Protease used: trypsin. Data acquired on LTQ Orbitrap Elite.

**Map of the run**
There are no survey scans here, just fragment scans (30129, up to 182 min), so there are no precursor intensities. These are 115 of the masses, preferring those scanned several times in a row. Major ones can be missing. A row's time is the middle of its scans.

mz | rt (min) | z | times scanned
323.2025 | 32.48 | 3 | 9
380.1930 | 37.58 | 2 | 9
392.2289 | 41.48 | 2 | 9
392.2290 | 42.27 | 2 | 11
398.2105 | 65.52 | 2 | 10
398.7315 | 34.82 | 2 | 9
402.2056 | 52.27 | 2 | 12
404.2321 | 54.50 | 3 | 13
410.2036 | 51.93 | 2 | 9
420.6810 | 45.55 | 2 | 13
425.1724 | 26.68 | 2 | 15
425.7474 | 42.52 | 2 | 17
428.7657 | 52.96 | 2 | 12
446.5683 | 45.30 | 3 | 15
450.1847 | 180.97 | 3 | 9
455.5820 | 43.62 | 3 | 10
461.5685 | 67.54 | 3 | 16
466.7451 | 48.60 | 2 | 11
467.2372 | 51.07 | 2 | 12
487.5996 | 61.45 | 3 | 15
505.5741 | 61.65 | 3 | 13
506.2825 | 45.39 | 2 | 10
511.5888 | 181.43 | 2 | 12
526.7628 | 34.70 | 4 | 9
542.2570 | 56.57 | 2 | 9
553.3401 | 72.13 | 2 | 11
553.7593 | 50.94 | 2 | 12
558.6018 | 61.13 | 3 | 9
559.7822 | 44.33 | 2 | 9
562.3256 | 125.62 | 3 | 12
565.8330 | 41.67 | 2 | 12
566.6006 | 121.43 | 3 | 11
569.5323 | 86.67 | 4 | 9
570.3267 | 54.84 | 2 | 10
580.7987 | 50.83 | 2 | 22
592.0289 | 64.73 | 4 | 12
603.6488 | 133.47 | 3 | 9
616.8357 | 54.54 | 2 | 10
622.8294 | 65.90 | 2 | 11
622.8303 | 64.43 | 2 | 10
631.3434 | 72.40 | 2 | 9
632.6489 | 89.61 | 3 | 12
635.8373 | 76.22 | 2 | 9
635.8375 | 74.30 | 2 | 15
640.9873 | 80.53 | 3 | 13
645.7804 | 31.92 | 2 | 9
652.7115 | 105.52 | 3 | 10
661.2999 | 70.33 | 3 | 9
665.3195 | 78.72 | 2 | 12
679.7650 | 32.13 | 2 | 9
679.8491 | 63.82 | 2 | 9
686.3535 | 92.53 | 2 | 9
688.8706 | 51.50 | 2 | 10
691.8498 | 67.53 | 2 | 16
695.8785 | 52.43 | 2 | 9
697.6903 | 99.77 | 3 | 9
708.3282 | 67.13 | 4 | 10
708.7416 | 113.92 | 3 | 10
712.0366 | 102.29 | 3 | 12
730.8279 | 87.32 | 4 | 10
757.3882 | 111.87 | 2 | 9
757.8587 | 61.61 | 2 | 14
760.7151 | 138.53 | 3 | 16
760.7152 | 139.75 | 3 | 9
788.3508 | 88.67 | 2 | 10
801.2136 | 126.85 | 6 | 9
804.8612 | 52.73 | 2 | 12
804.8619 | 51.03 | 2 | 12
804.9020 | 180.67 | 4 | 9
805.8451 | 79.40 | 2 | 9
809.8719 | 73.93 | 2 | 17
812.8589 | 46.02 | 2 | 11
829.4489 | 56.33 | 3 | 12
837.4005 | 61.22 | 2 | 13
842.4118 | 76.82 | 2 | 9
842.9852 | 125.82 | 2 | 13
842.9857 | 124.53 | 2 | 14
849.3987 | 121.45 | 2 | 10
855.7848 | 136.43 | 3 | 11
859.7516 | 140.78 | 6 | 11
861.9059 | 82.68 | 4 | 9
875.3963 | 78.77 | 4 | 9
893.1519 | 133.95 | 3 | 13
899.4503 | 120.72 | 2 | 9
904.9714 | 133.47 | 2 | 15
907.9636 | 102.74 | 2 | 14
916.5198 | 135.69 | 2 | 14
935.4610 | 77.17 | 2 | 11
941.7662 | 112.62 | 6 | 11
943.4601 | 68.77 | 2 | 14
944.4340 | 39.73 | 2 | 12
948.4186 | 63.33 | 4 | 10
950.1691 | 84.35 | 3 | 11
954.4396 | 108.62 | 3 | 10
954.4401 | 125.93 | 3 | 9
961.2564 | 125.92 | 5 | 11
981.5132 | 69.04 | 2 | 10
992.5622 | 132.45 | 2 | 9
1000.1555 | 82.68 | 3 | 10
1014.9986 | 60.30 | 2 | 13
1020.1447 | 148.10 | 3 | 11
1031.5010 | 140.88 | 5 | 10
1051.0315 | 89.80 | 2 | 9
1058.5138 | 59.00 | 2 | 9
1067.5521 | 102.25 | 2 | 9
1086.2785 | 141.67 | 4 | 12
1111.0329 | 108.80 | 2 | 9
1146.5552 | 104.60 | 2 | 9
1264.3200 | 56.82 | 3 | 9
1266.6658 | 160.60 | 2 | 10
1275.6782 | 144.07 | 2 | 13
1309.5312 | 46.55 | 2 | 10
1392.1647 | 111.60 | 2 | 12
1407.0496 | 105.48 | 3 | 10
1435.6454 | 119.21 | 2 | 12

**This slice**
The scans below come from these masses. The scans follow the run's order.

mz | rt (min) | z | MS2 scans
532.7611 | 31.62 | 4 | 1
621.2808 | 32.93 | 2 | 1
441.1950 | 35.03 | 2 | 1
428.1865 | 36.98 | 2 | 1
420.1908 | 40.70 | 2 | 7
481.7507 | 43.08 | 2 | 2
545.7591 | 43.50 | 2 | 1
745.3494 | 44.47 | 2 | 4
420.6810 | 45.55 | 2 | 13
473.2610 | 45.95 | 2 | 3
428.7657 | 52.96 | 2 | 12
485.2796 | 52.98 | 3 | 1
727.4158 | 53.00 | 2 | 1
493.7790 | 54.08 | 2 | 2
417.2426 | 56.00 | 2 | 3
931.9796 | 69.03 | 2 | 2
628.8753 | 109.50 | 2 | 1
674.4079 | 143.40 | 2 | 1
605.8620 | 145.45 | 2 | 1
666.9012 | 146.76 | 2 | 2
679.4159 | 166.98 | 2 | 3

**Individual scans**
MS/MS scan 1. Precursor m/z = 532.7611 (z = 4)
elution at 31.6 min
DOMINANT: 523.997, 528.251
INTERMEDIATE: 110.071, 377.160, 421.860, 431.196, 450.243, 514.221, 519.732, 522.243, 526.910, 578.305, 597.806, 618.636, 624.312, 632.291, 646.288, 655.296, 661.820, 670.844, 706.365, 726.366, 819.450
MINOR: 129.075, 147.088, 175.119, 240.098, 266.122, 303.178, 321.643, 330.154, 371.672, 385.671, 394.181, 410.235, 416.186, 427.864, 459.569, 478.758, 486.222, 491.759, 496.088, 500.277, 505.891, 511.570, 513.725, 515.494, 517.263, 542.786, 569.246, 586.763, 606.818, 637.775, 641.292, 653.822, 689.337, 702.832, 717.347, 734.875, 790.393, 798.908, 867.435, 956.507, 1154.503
Putative IDs:
#1 EQHHQQQQQHIQQFQR: very high
Peak labels:
* 175.119 = y1+
* 303.178 = y2+
* 450.243 = y3+
* 578.305 = y4+
* 706.365 = y5+
* 819.450 = y6+
* 956.507 = y7+
* 478.758 = y7++
* 542.786 = y8++
* 606.818 = y9++
* 670.844 = y10++
* 734.875 = y11++
* 798.908 = y12++
* 867.435 = y13++
* 624.312 = y14+++
* 586.763 = b9++
* 655.296 = b10++
* 689.337 = y5-NH3+
* 726.366 = y11-NH3++
* 790.393 = y12-NH3++
* 240.098 = b2-H2O+
* 377.160 = b3-H2O+
* 514.221 = b4-H2O+
* 321.643 = b5-H2O++
* 385.671 = b6-H2O++
* 513.725 = b8-H2O++
* 1154.503 = b9-H2O+
* 646.288 = b10-H2O++
* 702.832 = b11-H2O++
* 522.243 = internal-HQQQ
* 110.071 = immonium H

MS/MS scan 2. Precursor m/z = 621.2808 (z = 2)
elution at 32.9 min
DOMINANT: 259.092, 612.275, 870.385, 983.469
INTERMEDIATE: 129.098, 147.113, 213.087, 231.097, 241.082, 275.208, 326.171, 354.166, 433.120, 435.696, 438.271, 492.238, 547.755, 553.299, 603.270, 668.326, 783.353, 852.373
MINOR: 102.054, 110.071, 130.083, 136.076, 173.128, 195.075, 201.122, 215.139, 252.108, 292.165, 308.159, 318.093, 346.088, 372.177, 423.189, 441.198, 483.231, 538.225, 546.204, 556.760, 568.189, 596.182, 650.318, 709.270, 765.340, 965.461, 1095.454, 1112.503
Putative IDs:
#1 EEISDDDYKK: very high
Peak labels:
* 147.113 = y1+
* 275.208 = y2+
* 438.271 = y3+
* 553.299 = y4+
* 668.326 = y5+
* 783.353 = y6+
* 870.385 = y7+
* 435.696 = y7++
* 983.469 = y8+
* 492.238 = y8++
* 1112.503 = y9+
* 556.760 = y9++
* 259.092 = b2+
* 372.177 = b3+
* 1095.454 = b9+
* 650.318 = y5-H2O+
* 765.340 = y6-H2O+
* 852.373 = y7-H2O+
* 965.461 = y8-H2O+
* 483.231 = y8-H2O++
* 547.755 = y9-H2O++
* 241.082 = b2-H2O+
* 354.166 = b3-H2O+
* 441.198 = b4-H2O+
* 102.054 = a1+
* 231.097 = a2+
* 612.275 = p-H2O++
* 173.128 = internal-IS-CO
* 201.122 = internal-IS
* 292.165 = internal-YK
* 318.093 = internal-SDD
* 346.088 = internal-DDD
* 433.120 = internal-SDDD
* 136.076 = immonium Y

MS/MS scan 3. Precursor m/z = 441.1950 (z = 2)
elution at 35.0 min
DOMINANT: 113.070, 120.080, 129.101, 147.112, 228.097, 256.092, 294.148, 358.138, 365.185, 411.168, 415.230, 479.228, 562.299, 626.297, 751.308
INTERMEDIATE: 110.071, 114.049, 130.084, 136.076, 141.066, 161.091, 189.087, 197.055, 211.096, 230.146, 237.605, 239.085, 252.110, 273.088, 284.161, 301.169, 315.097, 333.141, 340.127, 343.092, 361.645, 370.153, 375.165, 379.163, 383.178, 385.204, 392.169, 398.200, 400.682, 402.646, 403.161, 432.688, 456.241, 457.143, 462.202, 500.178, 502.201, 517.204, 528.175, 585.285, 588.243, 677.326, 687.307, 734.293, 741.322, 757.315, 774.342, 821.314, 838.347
Putative IDs:
#1 (+26)-NDFNAM(ox)K: high
Peak labels:
* 147.112 = y1+
* 294.148 = y2+
* 365.185 = y3+
* 479.228 = y4+
* 626.297 = y5+
* 741.322 = y6+
* 141.066 = b1+
* 256.092 = b2+
* 403.161 = b3+
* 517.204 = b4+
* 588.243 = b5+
* 129.101 = y1-H2O+
* 415.230 = y4-CH4SO+
* 462.202 = y4-NH3+
* 562.299 = y5-CH4SO+
* 677.326 = y6-CH4SO+
* 500.178 = b4-NH3+
* 113.070 = a1+
* 228.097 = a2+
* 375.165 = a3+
* 120.080 = immonium F

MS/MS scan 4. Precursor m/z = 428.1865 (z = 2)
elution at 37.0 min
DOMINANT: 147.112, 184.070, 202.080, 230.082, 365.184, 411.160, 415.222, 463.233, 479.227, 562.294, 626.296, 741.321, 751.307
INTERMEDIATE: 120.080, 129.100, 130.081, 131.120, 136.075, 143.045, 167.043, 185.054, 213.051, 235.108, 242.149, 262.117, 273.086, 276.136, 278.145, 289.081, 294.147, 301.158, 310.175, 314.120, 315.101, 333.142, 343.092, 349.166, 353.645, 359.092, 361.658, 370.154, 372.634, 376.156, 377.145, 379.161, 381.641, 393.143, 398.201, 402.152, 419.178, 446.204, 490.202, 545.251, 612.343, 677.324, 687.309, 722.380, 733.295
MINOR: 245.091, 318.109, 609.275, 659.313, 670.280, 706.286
Relative to scan 3, the neutral mass is about 26.02 Da lighter. The peaks in common include scan 3's y1+, y2+, y3+, y4+, y5+ and y6+. Shifted by that mass: that scan's b3+ to 377.145.
Putative IDs:
#1 NDFNAM(ox)K: very high
Peak labels:
* 147.112 = y1+
* 294.147 = y2+
* 365.184 = y3+
* 479.227 = y4+
* 626.296 = y5+
* 741.321 = y6+
* 377.145 = b3+
* 129.100 = y1-H2O+
* 276.136 = y2-H2O+
* 562.294 = y5-CH4SO+
* 609.275 = y5-NH3+
* 677.324 = y6-CH4SO+
* 213.051 = b2-NH3+
* 202.080 = a2+
* 419.178 = p-H2O++
* 262.117 = internal-FN
* 120.080 = immonium F

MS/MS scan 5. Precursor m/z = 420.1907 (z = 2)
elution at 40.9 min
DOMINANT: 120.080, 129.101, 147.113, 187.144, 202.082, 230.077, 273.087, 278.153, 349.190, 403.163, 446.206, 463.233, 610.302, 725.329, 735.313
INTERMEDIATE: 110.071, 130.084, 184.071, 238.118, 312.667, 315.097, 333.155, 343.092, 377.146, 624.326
Compared with scan 4, the neutral mass is about 15.99 Da lighter. Recurring here: that scan's b3+ and y1+. Shifted by that mass: scan 4's y2+ to 278.153, y3+ to 349.190, y4+ to 463.233, y5+ to 610.302, y6+ to 725.329.
Putative IDs:
#1 NDFNAMK: very high
Peak labels:
* 147.113 = y1+
* 278.153 = y2+
* 349.190 = y3+
* 463.233 = y4+
* 610.302 = y5+
* 725.329 = y6+
* 230.077 = b2+
* 377.146 = b3+
* 129.101 = y1-H2O+
* 446.206 = y4-NH3+
* 202.082 = a2+
* 333.155 = internal-FNA
* 120.080 = immonium F

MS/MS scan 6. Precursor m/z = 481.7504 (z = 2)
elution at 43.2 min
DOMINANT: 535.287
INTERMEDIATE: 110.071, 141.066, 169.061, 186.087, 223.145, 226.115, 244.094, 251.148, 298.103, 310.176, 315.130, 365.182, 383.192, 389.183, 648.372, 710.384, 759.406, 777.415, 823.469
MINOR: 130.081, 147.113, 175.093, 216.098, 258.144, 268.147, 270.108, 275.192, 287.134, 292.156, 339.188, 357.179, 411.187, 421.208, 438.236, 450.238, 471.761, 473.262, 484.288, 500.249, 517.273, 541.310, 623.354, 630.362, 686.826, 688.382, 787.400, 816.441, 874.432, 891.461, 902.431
Putative IDs:
#1 ANELPQYK: very high
Peak labels:
* 147.113 = y1+
* 310.176 = y2+
* 438.236 = y3+
* 535.287 = y4+
* 268.147 = y4++
* 648.372 = y5+
* 777.415 = y6+
* 891.461 = y7+
* 186.087 = b2+
* 315.130 = b3+
* 421.208 = y3-NH3+
* 517.273 = y4-H2O+
* 759.406 = y6-H2O+
* 874.432 = y7-NH3+
* 169.061 = b2-NH3+
* 298.103 = b3-NH3+
* 411.187 = b4-NH3+
* 287.134 = a3+
* 216.098 = internal-NE-CO
* 244.094 = internal-NE
* 357.179 = internal-NEL
* 389.183 = internal-PQY

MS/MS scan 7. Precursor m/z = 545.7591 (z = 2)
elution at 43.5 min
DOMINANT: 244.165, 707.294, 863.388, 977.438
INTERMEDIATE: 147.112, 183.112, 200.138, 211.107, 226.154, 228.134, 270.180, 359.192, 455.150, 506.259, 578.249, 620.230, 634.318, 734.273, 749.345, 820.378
Putative IDs:
#1 LNGGDGAFDPK: high
Peak labels:
* 147.112 = y1+
* 244.165 = y2+
* 359.192 = y3+
* 506.259 = y4+
* 634.318 = y6+
* 749.345 = y7+
* 863.388 = y9+
* 977.438 = y10+
* 228.134 = b2+
* 226.154 = y2-H2O+
* 211.107 = b2-NH3+
* 200.138 = a2+

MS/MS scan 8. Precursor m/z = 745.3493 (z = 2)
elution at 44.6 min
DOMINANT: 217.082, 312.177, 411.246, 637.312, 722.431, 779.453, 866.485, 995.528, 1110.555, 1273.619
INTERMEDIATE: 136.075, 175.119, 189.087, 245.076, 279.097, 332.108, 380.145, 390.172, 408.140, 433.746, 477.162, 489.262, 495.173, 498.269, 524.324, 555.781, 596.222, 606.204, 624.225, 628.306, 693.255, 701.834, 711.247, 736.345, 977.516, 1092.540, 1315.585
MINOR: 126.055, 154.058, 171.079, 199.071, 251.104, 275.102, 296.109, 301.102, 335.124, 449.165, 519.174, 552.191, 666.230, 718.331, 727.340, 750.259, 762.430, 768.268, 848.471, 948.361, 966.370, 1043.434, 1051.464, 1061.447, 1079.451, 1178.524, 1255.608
Putative IDs:
#1 SEYDESGPTIVHR: very high
Peak labels:
* 175.119 = y1+
* 312.177 = y2+
* 411.246 = y3+
* 722.431 = y6+
* 779.453 = y7+
* 866.485 = y8+
* 433.746 = y8++
* 995.528 = y9+
* 498.269 = y9++
* 1110.555 = y10+
* 555.781 = y10++
* 1273.619 = y11+
* 637.312 = y11++
* 701.834 = y12++
* 217.082 = b2+
* 380.145 = b3+
* 495.173 = b4+
* 711.247 = b6+
* 768.268 = b7+
* 966.370 = b9+
* 1079.451 = b10+
* 1178.524 = b11+
* 1315.585 = b12+
* 762.430 = y7-NH3+
* 848.471 = y8-H2O+
* 977.516 = y9-H2O+
* 489.262 = y9-H2O++
* 1092.540 = y10-H2O+
* 1255.608 = y11-H2O+
* 628.306 = y11-H2O++
* 199.071 = b2-H2O+
* 477.162 = b4-H2O+
* 606.204 = b5-H2O+
* 750.259 = b7-H2O+
* 948.361 = b9-H2O+
* 1061.447 = b10-H2O+
* 189.087 = a2+
* 1051.464 = a10+
* 736.345 = p-H2O++
* 245.076 = internal-DE
* 251.104 = internal-YD-CO
* 279.097 = internal-YD
* 332.108 = internal-DES
* 408.140 = internal-EYD
* 136.075 = immonium Y

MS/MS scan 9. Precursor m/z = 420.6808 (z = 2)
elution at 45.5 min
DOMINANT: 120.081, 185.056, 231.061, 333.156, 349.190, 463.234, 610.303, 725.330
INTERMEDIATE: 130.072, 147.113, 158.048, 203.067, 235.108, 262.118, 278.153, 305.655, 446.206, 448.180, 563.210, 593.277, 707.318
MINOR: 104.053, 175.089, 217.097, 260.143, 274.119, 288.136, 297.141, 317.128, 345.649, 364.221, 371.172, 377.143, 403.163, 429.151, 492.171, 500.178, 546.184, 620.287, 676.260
Against scan 5, this peptide measures about 0.98 Da heavier. Recurring here: scan 5's y1+, y2+, y3+, y4+, y5+ and y6+. Shifted by that mass: that scan's b2+ to 231.061.
Putative IDs:
#1 N(deam)DFNAMK: very high
Peak labels:
* 147.113 = y1+
* 278.153 = y2+
* 349.190 = y3+
* 463.234 = y4+
* 610.303 = y5+
* 305.655 = y5++
* 725.330 = y6+
* 231.061 = b2+
* 492.171 = b4+
* 563.210 = b5+
* 260.143 = y2-H2O+
* 446.206 = y4-NH3+
* 593.277 = y5-NH3+
* 297.141 = y5-NH3++
* 707.318 = y6-H2O+
* 546.184 = b5-NH3+
* 203.067 = a2+
* 262.118 = internal-FN
* 317.128 = internal-NAM
* 333.156 = internal-FNA
* 377.143 = internal-DFN
* 448.180 = internal-DFNA
* 104.053 = immonium M
* 120.081 = immonium F

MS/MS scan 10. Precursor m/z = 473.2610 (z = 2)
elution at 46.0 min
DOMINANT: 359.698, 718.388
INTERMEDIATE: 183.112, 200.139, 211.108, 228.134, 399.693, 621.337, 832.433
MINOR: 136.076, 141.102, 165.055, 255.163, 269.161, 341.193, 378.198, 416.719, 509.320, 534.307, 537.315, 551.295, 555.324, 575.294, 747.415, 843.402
Putative IDs:
#1 LNPSRPVY: very high
Peak labels:
* 378.198 = y3+
* 534.307 = y4+
* 621.337 = y5+
* 718.388 = y6+
* 359.698 = y6++
* 832.433 = y7+
* 416.719 = y7++
* 228.134 = b2+
* 211.108 = b2-NH3+
* 551.295 = b5-NH3+
* 747.415 = b7-NH3+
* 200.139 = a2+
* 341.193 = internal-PSR
* 537.315 = internal-PSRPV
* 136.076 = immonium Y

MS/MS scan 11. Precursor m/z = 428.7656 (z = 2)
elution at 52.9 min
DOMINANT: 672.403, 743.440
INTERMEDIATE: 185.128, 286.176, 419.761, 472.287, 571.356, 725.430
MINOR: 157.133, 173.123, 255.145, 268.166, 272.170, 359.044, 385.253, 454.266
Putative IDs:
#1 ALTSVLPR: moderate
#2 LATSVLPR: very low
#3 ALTVSLPR: very low
These differ by one swap of neighbours.
Peak labels, assuming the first:
* 272.170 = y2+
* 385.253 = y3+
* 571.356 = y5+
* 672.403 = y6+
* 185.128 = b2+
* 286.176 = b3+
* 255.145 = y2-NH3+
* 268.166 = b3-H2O+
* 454.266 = b5-H2O+
* 157.133 = a2+
* 419.761 = p-H2O++

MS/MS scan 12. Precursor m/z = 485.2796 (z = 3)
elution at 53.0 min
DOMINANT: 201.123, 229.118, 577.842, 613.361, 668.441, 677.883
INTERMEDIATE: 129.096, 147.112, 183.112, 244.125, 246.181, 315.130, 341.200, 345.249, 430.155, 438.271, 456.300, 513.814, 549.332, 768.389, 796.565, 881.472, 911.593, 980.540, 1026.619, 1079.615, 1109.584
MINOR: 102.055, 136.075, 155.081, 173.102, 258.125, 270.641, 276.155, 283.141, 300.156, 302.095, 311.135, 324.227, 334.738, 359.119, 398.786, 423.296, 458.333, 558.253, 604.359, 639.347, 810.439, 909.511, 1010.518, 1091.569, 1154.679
Putative IDs:
#1 VEAGADDKPIIVVK: low
#2 VEAGADDKPLIVVK: low
Mass alone cannot separate the I and L versions.
Peak labels, assuming the first:
* 147.112 = y1+
* 246.181 = y2+
* 345.249 = y3+
* 458.333 = y4+
* 334.738 = y6++
* 796.565 = y7+
* 398.786 = y7++
* 911.593 = y8+
* 456.300 = y8++
* 1026.619 = y9+
* 513.814 = y9++
* 549.332 = y10++
* 1154.679 = y11+
* 577.842 = y11++
* 613.361 = y12++
* 677.883 = y13++
* 229.118 = b2+
* 300.156 = b3+
* 1109.584 = b11+
* 604.359 = y12-H2O++
* 1091.569 = b11-H2O+
* 201.123 = a2+
* 315.130 = internal-AGAD
* 324.227 = internal-PII
* 359.119 = internal-GADD
* 423.296 = internal-PIIV
* 102.055 = immonium E

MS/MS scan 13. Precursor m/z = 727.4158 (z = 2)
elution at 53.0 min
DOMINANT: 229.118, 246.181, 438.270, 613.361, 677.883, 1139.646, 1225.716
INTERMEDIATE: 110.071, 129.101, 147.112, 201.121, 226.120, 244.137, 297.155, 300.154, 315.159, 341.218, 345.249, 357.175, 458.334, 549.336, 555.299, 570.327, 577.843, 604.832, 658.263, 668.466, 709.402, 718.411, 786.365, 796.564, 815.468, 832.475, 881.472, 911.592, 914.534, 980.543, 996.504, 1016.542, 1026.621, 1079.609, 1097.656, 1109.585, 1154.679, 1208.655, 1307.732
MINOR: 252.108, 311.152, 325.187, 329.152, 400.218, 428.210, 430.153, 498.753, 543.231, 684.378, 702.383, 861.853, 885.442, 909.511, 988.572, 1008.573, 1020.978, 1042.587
Putative IDs:
#1 VEAGADDKPIIVVK: low
#2 VEAGADDKPLIVVK: low
Mass alone cannot separate the I and L versions.
Peak labels, assuming the first:
* 147.112 = y1+
* 246.181 = y2+
* 345.249 = y3+
* 458.334 = y4+
* 668.466 = y6+
* 796.564 = y7+
* 911.592 = y8+
* 1026.621 = y9+
* 1097.656 = y10+
* 549.336 = y10++
* 1154.679 = y11+
* 577.843 = y11++
* 1225.716 = y12+
* 613.361 = y12++
* 677.883 = y13++
* 229.118 = b2+
* 300.154 = b3+
* 357.175 = b4+
* 428.210 = b5+
* 658.263 = b7+
* 786.365 = b8+
* 996.504 = b10+
* 498.753 = b10++
* 1109.585 = b11+
* 555.299 = b11++
* 1208.655 = b12+
* 604.832 = b12++
* 1307.732 = b13+
* 129.101 = y1-H2O+
* 201.121 = a2+
* 400.218 = a5+
* 718.411 = p-H2O++

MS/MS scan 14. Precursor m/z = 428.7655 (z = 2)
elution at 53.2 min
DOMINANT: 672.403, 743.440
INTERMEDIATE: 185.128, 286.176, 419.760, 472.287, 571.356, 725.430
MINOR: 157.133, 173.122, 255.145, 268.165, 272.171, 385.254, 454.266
Putative IDs:
#1 ALTSVLPR: moderate
#2 LATSVLPR: very low
#3 ALTVSLPR: very low
These differ by one swap of neighbours.
Peak labels, assuming the first:
* 272.171 = y2+
* 385.254 = y3+
* 571.356 = y5+
* 672.403 = y6+
* 185.128 = b2+
* 286.176 = b3+
* 255.145 = y2-NH3+
* 268.165 = b3-H2O+
* 454.266 = b5-H2O+
* 157.133 = a2+
* 419.760 = p-H2O++

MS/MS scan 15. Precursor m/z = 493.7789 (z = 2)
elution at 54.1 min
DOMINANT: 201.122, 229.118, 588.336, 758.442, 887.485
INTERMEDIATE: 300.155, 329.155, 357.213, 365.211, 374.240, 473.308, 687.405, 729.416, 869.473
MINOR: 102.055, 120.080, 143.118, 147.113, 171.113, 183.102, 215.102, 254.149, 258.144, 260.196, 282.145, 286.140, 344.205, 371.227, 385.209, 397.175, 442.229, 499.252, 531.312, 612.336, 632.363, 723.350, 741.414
Putative IDs:
#1 VEAVDVNLK: very high
Peak labels:
* 147.113 = y1+
* 260.196 = y2+
* 374.240 = y3+
* 473.308 = y4+
* 588.336 = y5+
* 687.405 = y6+
* 344.205 = y6++
* 758.442 = y7+
* 887.485 = y8+
* 229.118 = b2+
* 300.155 = b3+
* 357.213 = y3-NH3+
* 741.414 = y7-NH3+
* 869.473 = y8-H2O+
* 282.145 = b3-H2O+
* 201.122 = a2+
* 143.118 = internal-AV-CO
* 171.113 = internal-AV
* 215.102 = internal-VD
* 286.140 = internal-AVD
* 385.209 = internal-AVDV
* 442.229 = internal-DVNL
* 102.055 = immonium E

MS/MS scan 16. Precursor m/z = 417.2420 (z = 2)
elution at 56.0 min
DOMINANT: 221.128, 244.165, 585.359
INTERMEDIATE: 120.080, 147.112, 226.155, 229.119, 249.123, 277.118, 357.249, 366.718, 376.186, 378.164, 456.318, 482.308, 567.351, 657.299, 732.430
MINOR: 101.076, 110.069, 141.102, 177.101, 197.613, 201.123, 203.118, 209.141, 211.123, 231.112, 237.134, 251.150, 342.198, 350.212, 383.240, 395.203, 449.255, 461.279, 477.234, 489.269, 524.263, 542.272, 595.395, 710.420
Putative IDs:
#1 TFEVIPK: very high
Peak labels:
* 147.112 = y1+
* 244.165 = y2+
* 357.249 = y3+
* 456.318 = y4+
* 585.359 = y5+
* 732.430 = y6+
* 366.718 = y6++
* 249.123 = b2+
* 378.164 = b3+
* 477.234 = b4+
* 226.155 = y2-H2O+
* 567.351 = y5-H2O+
* 231.112 = b2-H2O+
* 221.128 = a2+
* 201.123 = internal-EV-CO
* 229.119 = internal-EV
* 277.118 = internal-FE
* 376.186 = internal-FEV
* 489.269 = internal-FEVI
* 120.080 = immonium F

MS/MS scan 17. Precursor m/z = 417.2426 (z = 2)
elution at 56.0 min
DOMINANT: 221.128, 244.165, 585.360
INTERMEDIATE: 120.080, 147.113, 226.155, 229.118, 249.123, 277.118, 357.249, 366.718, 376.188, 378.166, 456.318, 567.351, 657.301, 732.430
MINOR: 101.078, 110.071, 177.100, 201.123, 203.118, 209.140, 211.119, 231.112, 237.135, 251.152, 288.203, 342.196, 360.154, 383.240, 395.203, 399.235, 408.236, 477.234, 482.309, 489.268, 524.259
Same precursor as scan 16 and at about the same time. Recurring here: that scan's b4+, y1+, y2+, y3+, y4+, y5+, y6+ and y6++.
Putative IDs:
#1 TFEVIPK: very high
Peak labels:
* 147.113 = y1+
* 244.165 = y2+
* 357.249 = y3+
* 456.318 = y4+
* 585.360 = y5+
* 732.430 = y6+
* 366.718 = y6++
* 249.123 = b2+
* 378.166 = b3+
* 477.234 = b4+
* 226.155 = y2-H2O+
* 567.351 = y5-H2O+
* 231.112 = b2-H2O+
* 360.154 = b3-H2O+
* 221.128 = a2+
* 408.236 = p-H2O++
* 201.123 = internal-EV-CO
* 229.118 = internal-EV
* 277.118 = internal-FE
* 376.188 = internal-FEV
* 489.268 = internal-FEVI
* 120.080 = immonium F

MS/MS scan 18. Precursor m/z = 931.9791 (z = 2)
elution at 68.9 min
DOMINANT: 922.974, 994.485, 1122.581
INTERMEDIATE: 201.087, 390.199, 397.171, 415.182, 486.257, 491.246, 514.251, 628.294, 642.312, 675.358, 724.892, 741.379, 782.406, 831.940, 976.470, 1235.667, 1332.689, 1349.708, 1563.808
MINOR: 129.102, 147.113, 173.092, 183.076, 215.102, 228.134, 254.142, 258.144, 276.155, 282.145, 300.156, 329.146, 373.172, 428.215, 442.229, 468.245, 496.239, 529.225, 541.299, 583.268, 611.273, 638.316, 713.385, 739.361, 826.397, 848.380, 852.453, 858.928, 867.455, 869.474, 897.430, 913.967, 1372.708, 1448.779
Putative IDs:
#1 EAVDVNLKPASTFTNEK: very high
Peak labels:
* 147.113 = y1+
* 276.155 = y2+
* 390.199 = y3+
* 491.246 = y4+
* 638.316 = y5+
* 739.361 = y6+
* 826.397 = y7+
* 897.430 = y8+
* 994.485 = y9+
* 1122.581 = y10+
* 1235.667 = y11+
* 1349.708 = y12+
* 675.358 = y12++
* 1448.779 = y13+
* 724.892 = y13++
* 1563.808 = y14+
* 782.406 = y14++
* 831.940 = y15++
* 867.455 = y16++
* 201.087 = b2+
* 300.156 = b3+
* 415.182 = b4+
* 514.251 = b5+
* 628.294 = b6+
* 741.379 = b7+
* 869.474 = b8+
* 1372.708 = b13+
* 858.928 = b16++
* 129.102 = y1-H2O+
* 258.144 = y2-H2O+
* 373.172 = y3-NH3+
* 976.470 = y9-H2O+
* 1332.689 = y12-NH3+
* 183.076 = b2-H2O+
* 282.145 = b3-H2O+
* 397.171 = b4-H2O+
* 496.239 = b5-H2O+
* 611.273 = b6-NH3+
* 852.453 = b8-NH3+
* 173.092 = a2+
* 486.257 = a5+
* 713.385 = a7+
* 922.974 = p-H2O++
* 215.102 = internal-VD
* 228.134 = internal-NL
* 329.146 = internal-DVN
* 428.215 = internal-VDVN
* 442.229 = internal-DVNL

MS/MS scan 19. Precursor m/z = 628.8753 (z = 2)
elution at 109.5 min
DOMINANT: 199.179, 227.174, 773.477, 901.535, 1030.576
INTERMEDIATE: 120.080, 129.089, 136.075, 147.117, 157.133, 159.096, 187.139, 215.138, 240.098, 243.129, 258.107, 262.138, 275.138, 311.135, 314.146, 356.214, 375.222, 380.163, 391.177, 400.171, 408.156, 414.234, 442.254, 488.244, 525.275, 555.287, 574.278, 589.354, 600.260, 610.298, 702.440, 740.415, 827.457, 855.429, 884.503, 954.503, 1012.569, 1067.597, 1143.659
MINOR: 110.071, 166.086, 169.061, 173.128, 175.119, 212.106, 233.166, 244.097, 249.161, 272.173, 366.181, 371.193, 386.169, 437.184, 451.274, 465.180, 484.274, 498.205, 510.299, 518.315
Putative IDs:
#1 LLEQALTLLDK: very high
Peak labels:
* 262.138 = y2+
* 375.222 = y3+
* 589.354 = y5+
* 702.440 = y6+
* 773.477 = y7+
* 901.535 = y8+
* 451.274 = y8++
* 1030.576 = y9+
* 1143.659 = y10+
* 227.174 = b2+
* 356.214 = b3+
* 484.274 = b4+
* 884.503 = y8-NH3+
* 1012.569 = y9-H2O+
* 199.179 = a2+
* 215.138 = internal-LT
* 240.098 = internal-EQ-H2O
* 258.107 = internal-EQ
* 371.193 = internal-LEQ
* 414.234 = internal-QALT

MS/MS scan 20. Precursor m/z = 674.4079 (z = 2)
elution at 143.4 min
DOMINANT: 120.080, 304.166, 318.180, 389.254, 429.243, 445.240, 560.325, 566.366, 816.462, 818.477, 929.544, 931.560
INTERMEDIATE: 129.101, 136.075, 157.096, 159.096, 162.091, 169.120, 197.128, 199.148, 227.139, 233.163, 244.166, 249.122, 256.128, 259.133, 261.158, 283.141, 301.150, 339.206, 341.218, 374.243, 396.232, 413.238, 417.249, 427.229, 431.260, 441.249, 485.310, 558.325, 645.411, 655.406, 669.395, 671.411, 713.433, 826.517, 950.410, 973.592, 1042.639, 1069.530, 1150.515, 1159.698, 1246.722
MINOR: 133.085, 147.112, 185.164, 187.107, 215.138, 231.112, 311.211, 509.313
Putative IDs:
#1 VGFLLFLLP(ox)GQK: moderate
Peak labels:
* 147.112 = y1+
* 445.240 = y4+
* 558.325 = y5+
* 671.411 = y6+
* 818.477 = y7+
* 931.560 = y8+
* 157.096 = b2+
* 304.166 = b3+
* 417.249 = b4+
* 427.229 = y4-H2O+
* 129.101 = a2+
* 389.254 = a4+
* 318.180 = internal-GFL
* 374.243 = internal-FLL
* 120.080 = immonium F

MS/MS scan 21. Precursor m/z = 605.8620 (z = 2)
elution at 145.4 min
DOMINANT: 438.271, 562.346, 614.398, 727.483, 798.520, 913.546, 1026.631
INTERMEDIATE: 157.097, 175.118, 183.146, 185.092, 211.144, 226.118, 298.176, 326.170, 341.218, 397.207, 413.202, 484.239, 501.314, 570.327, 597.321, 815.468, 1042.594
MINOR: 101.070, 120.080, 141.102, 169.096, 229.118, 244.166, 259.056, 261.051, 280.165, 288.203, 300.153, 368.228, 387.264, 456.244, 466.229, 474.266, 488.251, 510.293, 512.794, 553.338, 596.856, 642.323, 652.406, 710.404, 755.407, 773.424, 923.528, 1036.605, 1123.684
Putative IDs:
#1 SPLDAILNVLR: very high
Peak labels:
* 175.118 = y1+
* 288.203 = y2+
* 501.314 = y4+
* 614.398 = y5+
* 727.483 = y6+
* 798.520 = y7+
* 913.546 = y8+
* 1026.631 = y9+
* 1123.684 = y10+
* 562.346 = y10++
* 185.092 = b2+
* 298.176 = b3+
* 413.202 = b4+
* 484.239 = b5+
* 597.321 = b6+
* 710.404 = b7+
* 923.528 = b9+
* 1036.605 = b10+
* 553.338 = y10-H2O++
* 280.165 = b3-H2O+
* 466.229 = b5-H2O+
* 157.097 = a2+
* 456.244 = a5+
* 596.856 = p-H2O++
* 211.144 = internal-PL
* 229.118 = internal-LD
* 300.153 = internal-LDA
* 326.170 = internal-PLD
* 341.218 = internal-ILN
* 397.207 = internal-PLDA
* 510.293 = internal-PLDAI

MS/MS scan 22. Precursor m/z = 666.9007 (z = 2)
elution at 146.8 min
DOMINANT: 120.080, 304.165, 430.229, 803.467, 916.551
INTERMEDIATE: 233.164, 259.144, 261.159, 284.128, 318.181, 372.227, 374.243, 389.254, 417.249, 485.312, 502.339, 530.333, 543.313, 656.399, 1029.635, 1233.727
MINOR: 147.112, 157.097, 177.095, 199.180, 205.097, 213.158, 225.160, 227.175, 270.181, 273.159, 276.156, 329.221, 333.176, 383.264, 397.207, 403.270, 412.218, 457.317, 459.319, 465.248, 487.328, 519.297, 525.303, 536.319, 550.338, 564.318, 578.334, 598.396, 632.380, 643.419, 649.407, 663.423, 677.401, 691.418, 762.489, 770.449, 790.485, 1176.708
Putative IDs:
#1 VGFLLFLLPGQ(deam)K: very high
Peak labels:
* 147.112 = y1+
* 276.156 = y2+
* 333.176 = y3+
* 430.229 = y4+
* 543.313 = y5+
* 656.399 = y6+
* 803.467 = y7+
* 916.551 = y8+
* 1029.635 = y9+
* 1176.708 = y10+
* 1233.727 = y11+
* 157.097 = b2+
* 304.165 = b3+
* 417.249 = b4+
* 530.333 = b5+
* 677.401 = b6+
* 790.485 = b7+
* 412.218 = y4-H2O+
* 389.254 = a4+
* 502.339 = a5+
* 649.407 = a6+
* 762.489 = a7+
* 199.180 = internal-LL-CO
* 205.097 = internal-GF
* 227.175 = internal-LL
* 233.164 = internal-FL-CO
* 261.159 = internal-FL
* 318.181 = internal-GFL
* 374.243 = internal-FLL
* 397.207 = internal-LPGQ(deam)
* 487.328 = internal-LLFL
* 120.080 = immonium F

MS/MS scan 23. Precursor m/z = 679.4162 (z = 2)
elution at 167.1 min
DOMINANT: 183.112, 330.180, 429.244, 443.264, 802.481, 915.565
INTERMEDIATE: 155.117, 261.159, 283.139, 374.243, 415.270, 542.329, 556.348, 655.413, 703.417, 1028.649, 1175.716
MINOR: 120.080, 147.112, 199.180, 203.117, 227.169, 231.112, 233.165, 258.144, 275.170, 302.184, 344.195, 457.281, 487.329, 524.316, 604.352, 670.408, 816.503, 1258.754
Putative IDs:
#1 (+26)-VGFLLFLLPGQK: high
Peak labels:
* 147.112 = y1+
* 275.170 = y2+
* 429.244 = y4+
* 542.329 = y5+
* 655.413 = y6+
* 802.481 = y7+
* 915.565 = y8+
* 1028.649 = y9+
* 1175.716 = y10+
* 183.112 = b2+
* 330.180 = b3+
* 443.264 = b4+
* 556.348 = b5+
* 703.417 = b6+
* 816.503 = b7+
* 258.144 = y2-NH3+
* 155.117 = a2+
* 302.184 = a3+
* 415.270 = a4+
* 670.408 = p-H2O++
* 233.165 = internal-FL-CO
* 261.159 = internal-FL
* 283.139 = internal-PGQ
* 374.243 = internal-FLL
* 487.329 = internal-LLFL
* 120.080 = immonium F

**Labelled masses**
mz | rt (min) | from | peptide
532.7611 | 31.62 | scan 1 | EQHHQQQQQHIQQFQR
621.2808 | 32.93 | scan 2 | EEISDDDYKK
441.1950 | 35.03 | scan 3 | (+26)-NDFNAM(ox)K
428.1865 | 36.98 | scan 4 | NDFNAM(ox)K
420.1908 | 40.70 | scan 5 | NDFNAMK
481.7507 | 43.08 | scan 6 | ANELPQYK
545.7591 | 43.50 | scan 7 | LNGGDGAFDPK
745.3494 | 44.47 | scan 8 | SEYDESGPTIVHR
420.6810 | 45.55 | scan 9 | N(deam)DFNAMK
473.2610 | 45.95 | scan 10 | LNPSRPVY
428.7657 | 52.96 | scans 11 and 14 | ALTSVLPR (uncertain)
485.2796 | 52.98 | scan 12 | VEAGADDKPIIVVK (I or L uncertain)
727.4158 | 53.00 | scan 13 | VEAGADDKPIIVVK (I or L uncertain)
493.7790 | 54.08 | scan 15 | VEAVDVNLK
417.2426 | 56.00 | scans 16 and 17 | TFEVIPK
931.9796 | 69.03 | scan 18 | EAVDVNLKPASTFTNEK
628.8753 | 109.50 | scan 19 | LLEQALTLLDK
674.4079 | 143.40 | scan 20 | VGFLLFLLP(ox)GQK (uncertain)
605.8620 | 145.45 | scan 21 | SPLDAILNVLR
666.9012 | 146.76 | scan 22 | VGFLLFLLPGQ(deam)K
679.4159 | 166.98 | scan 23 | (+26)-VGFLLFLLPGQK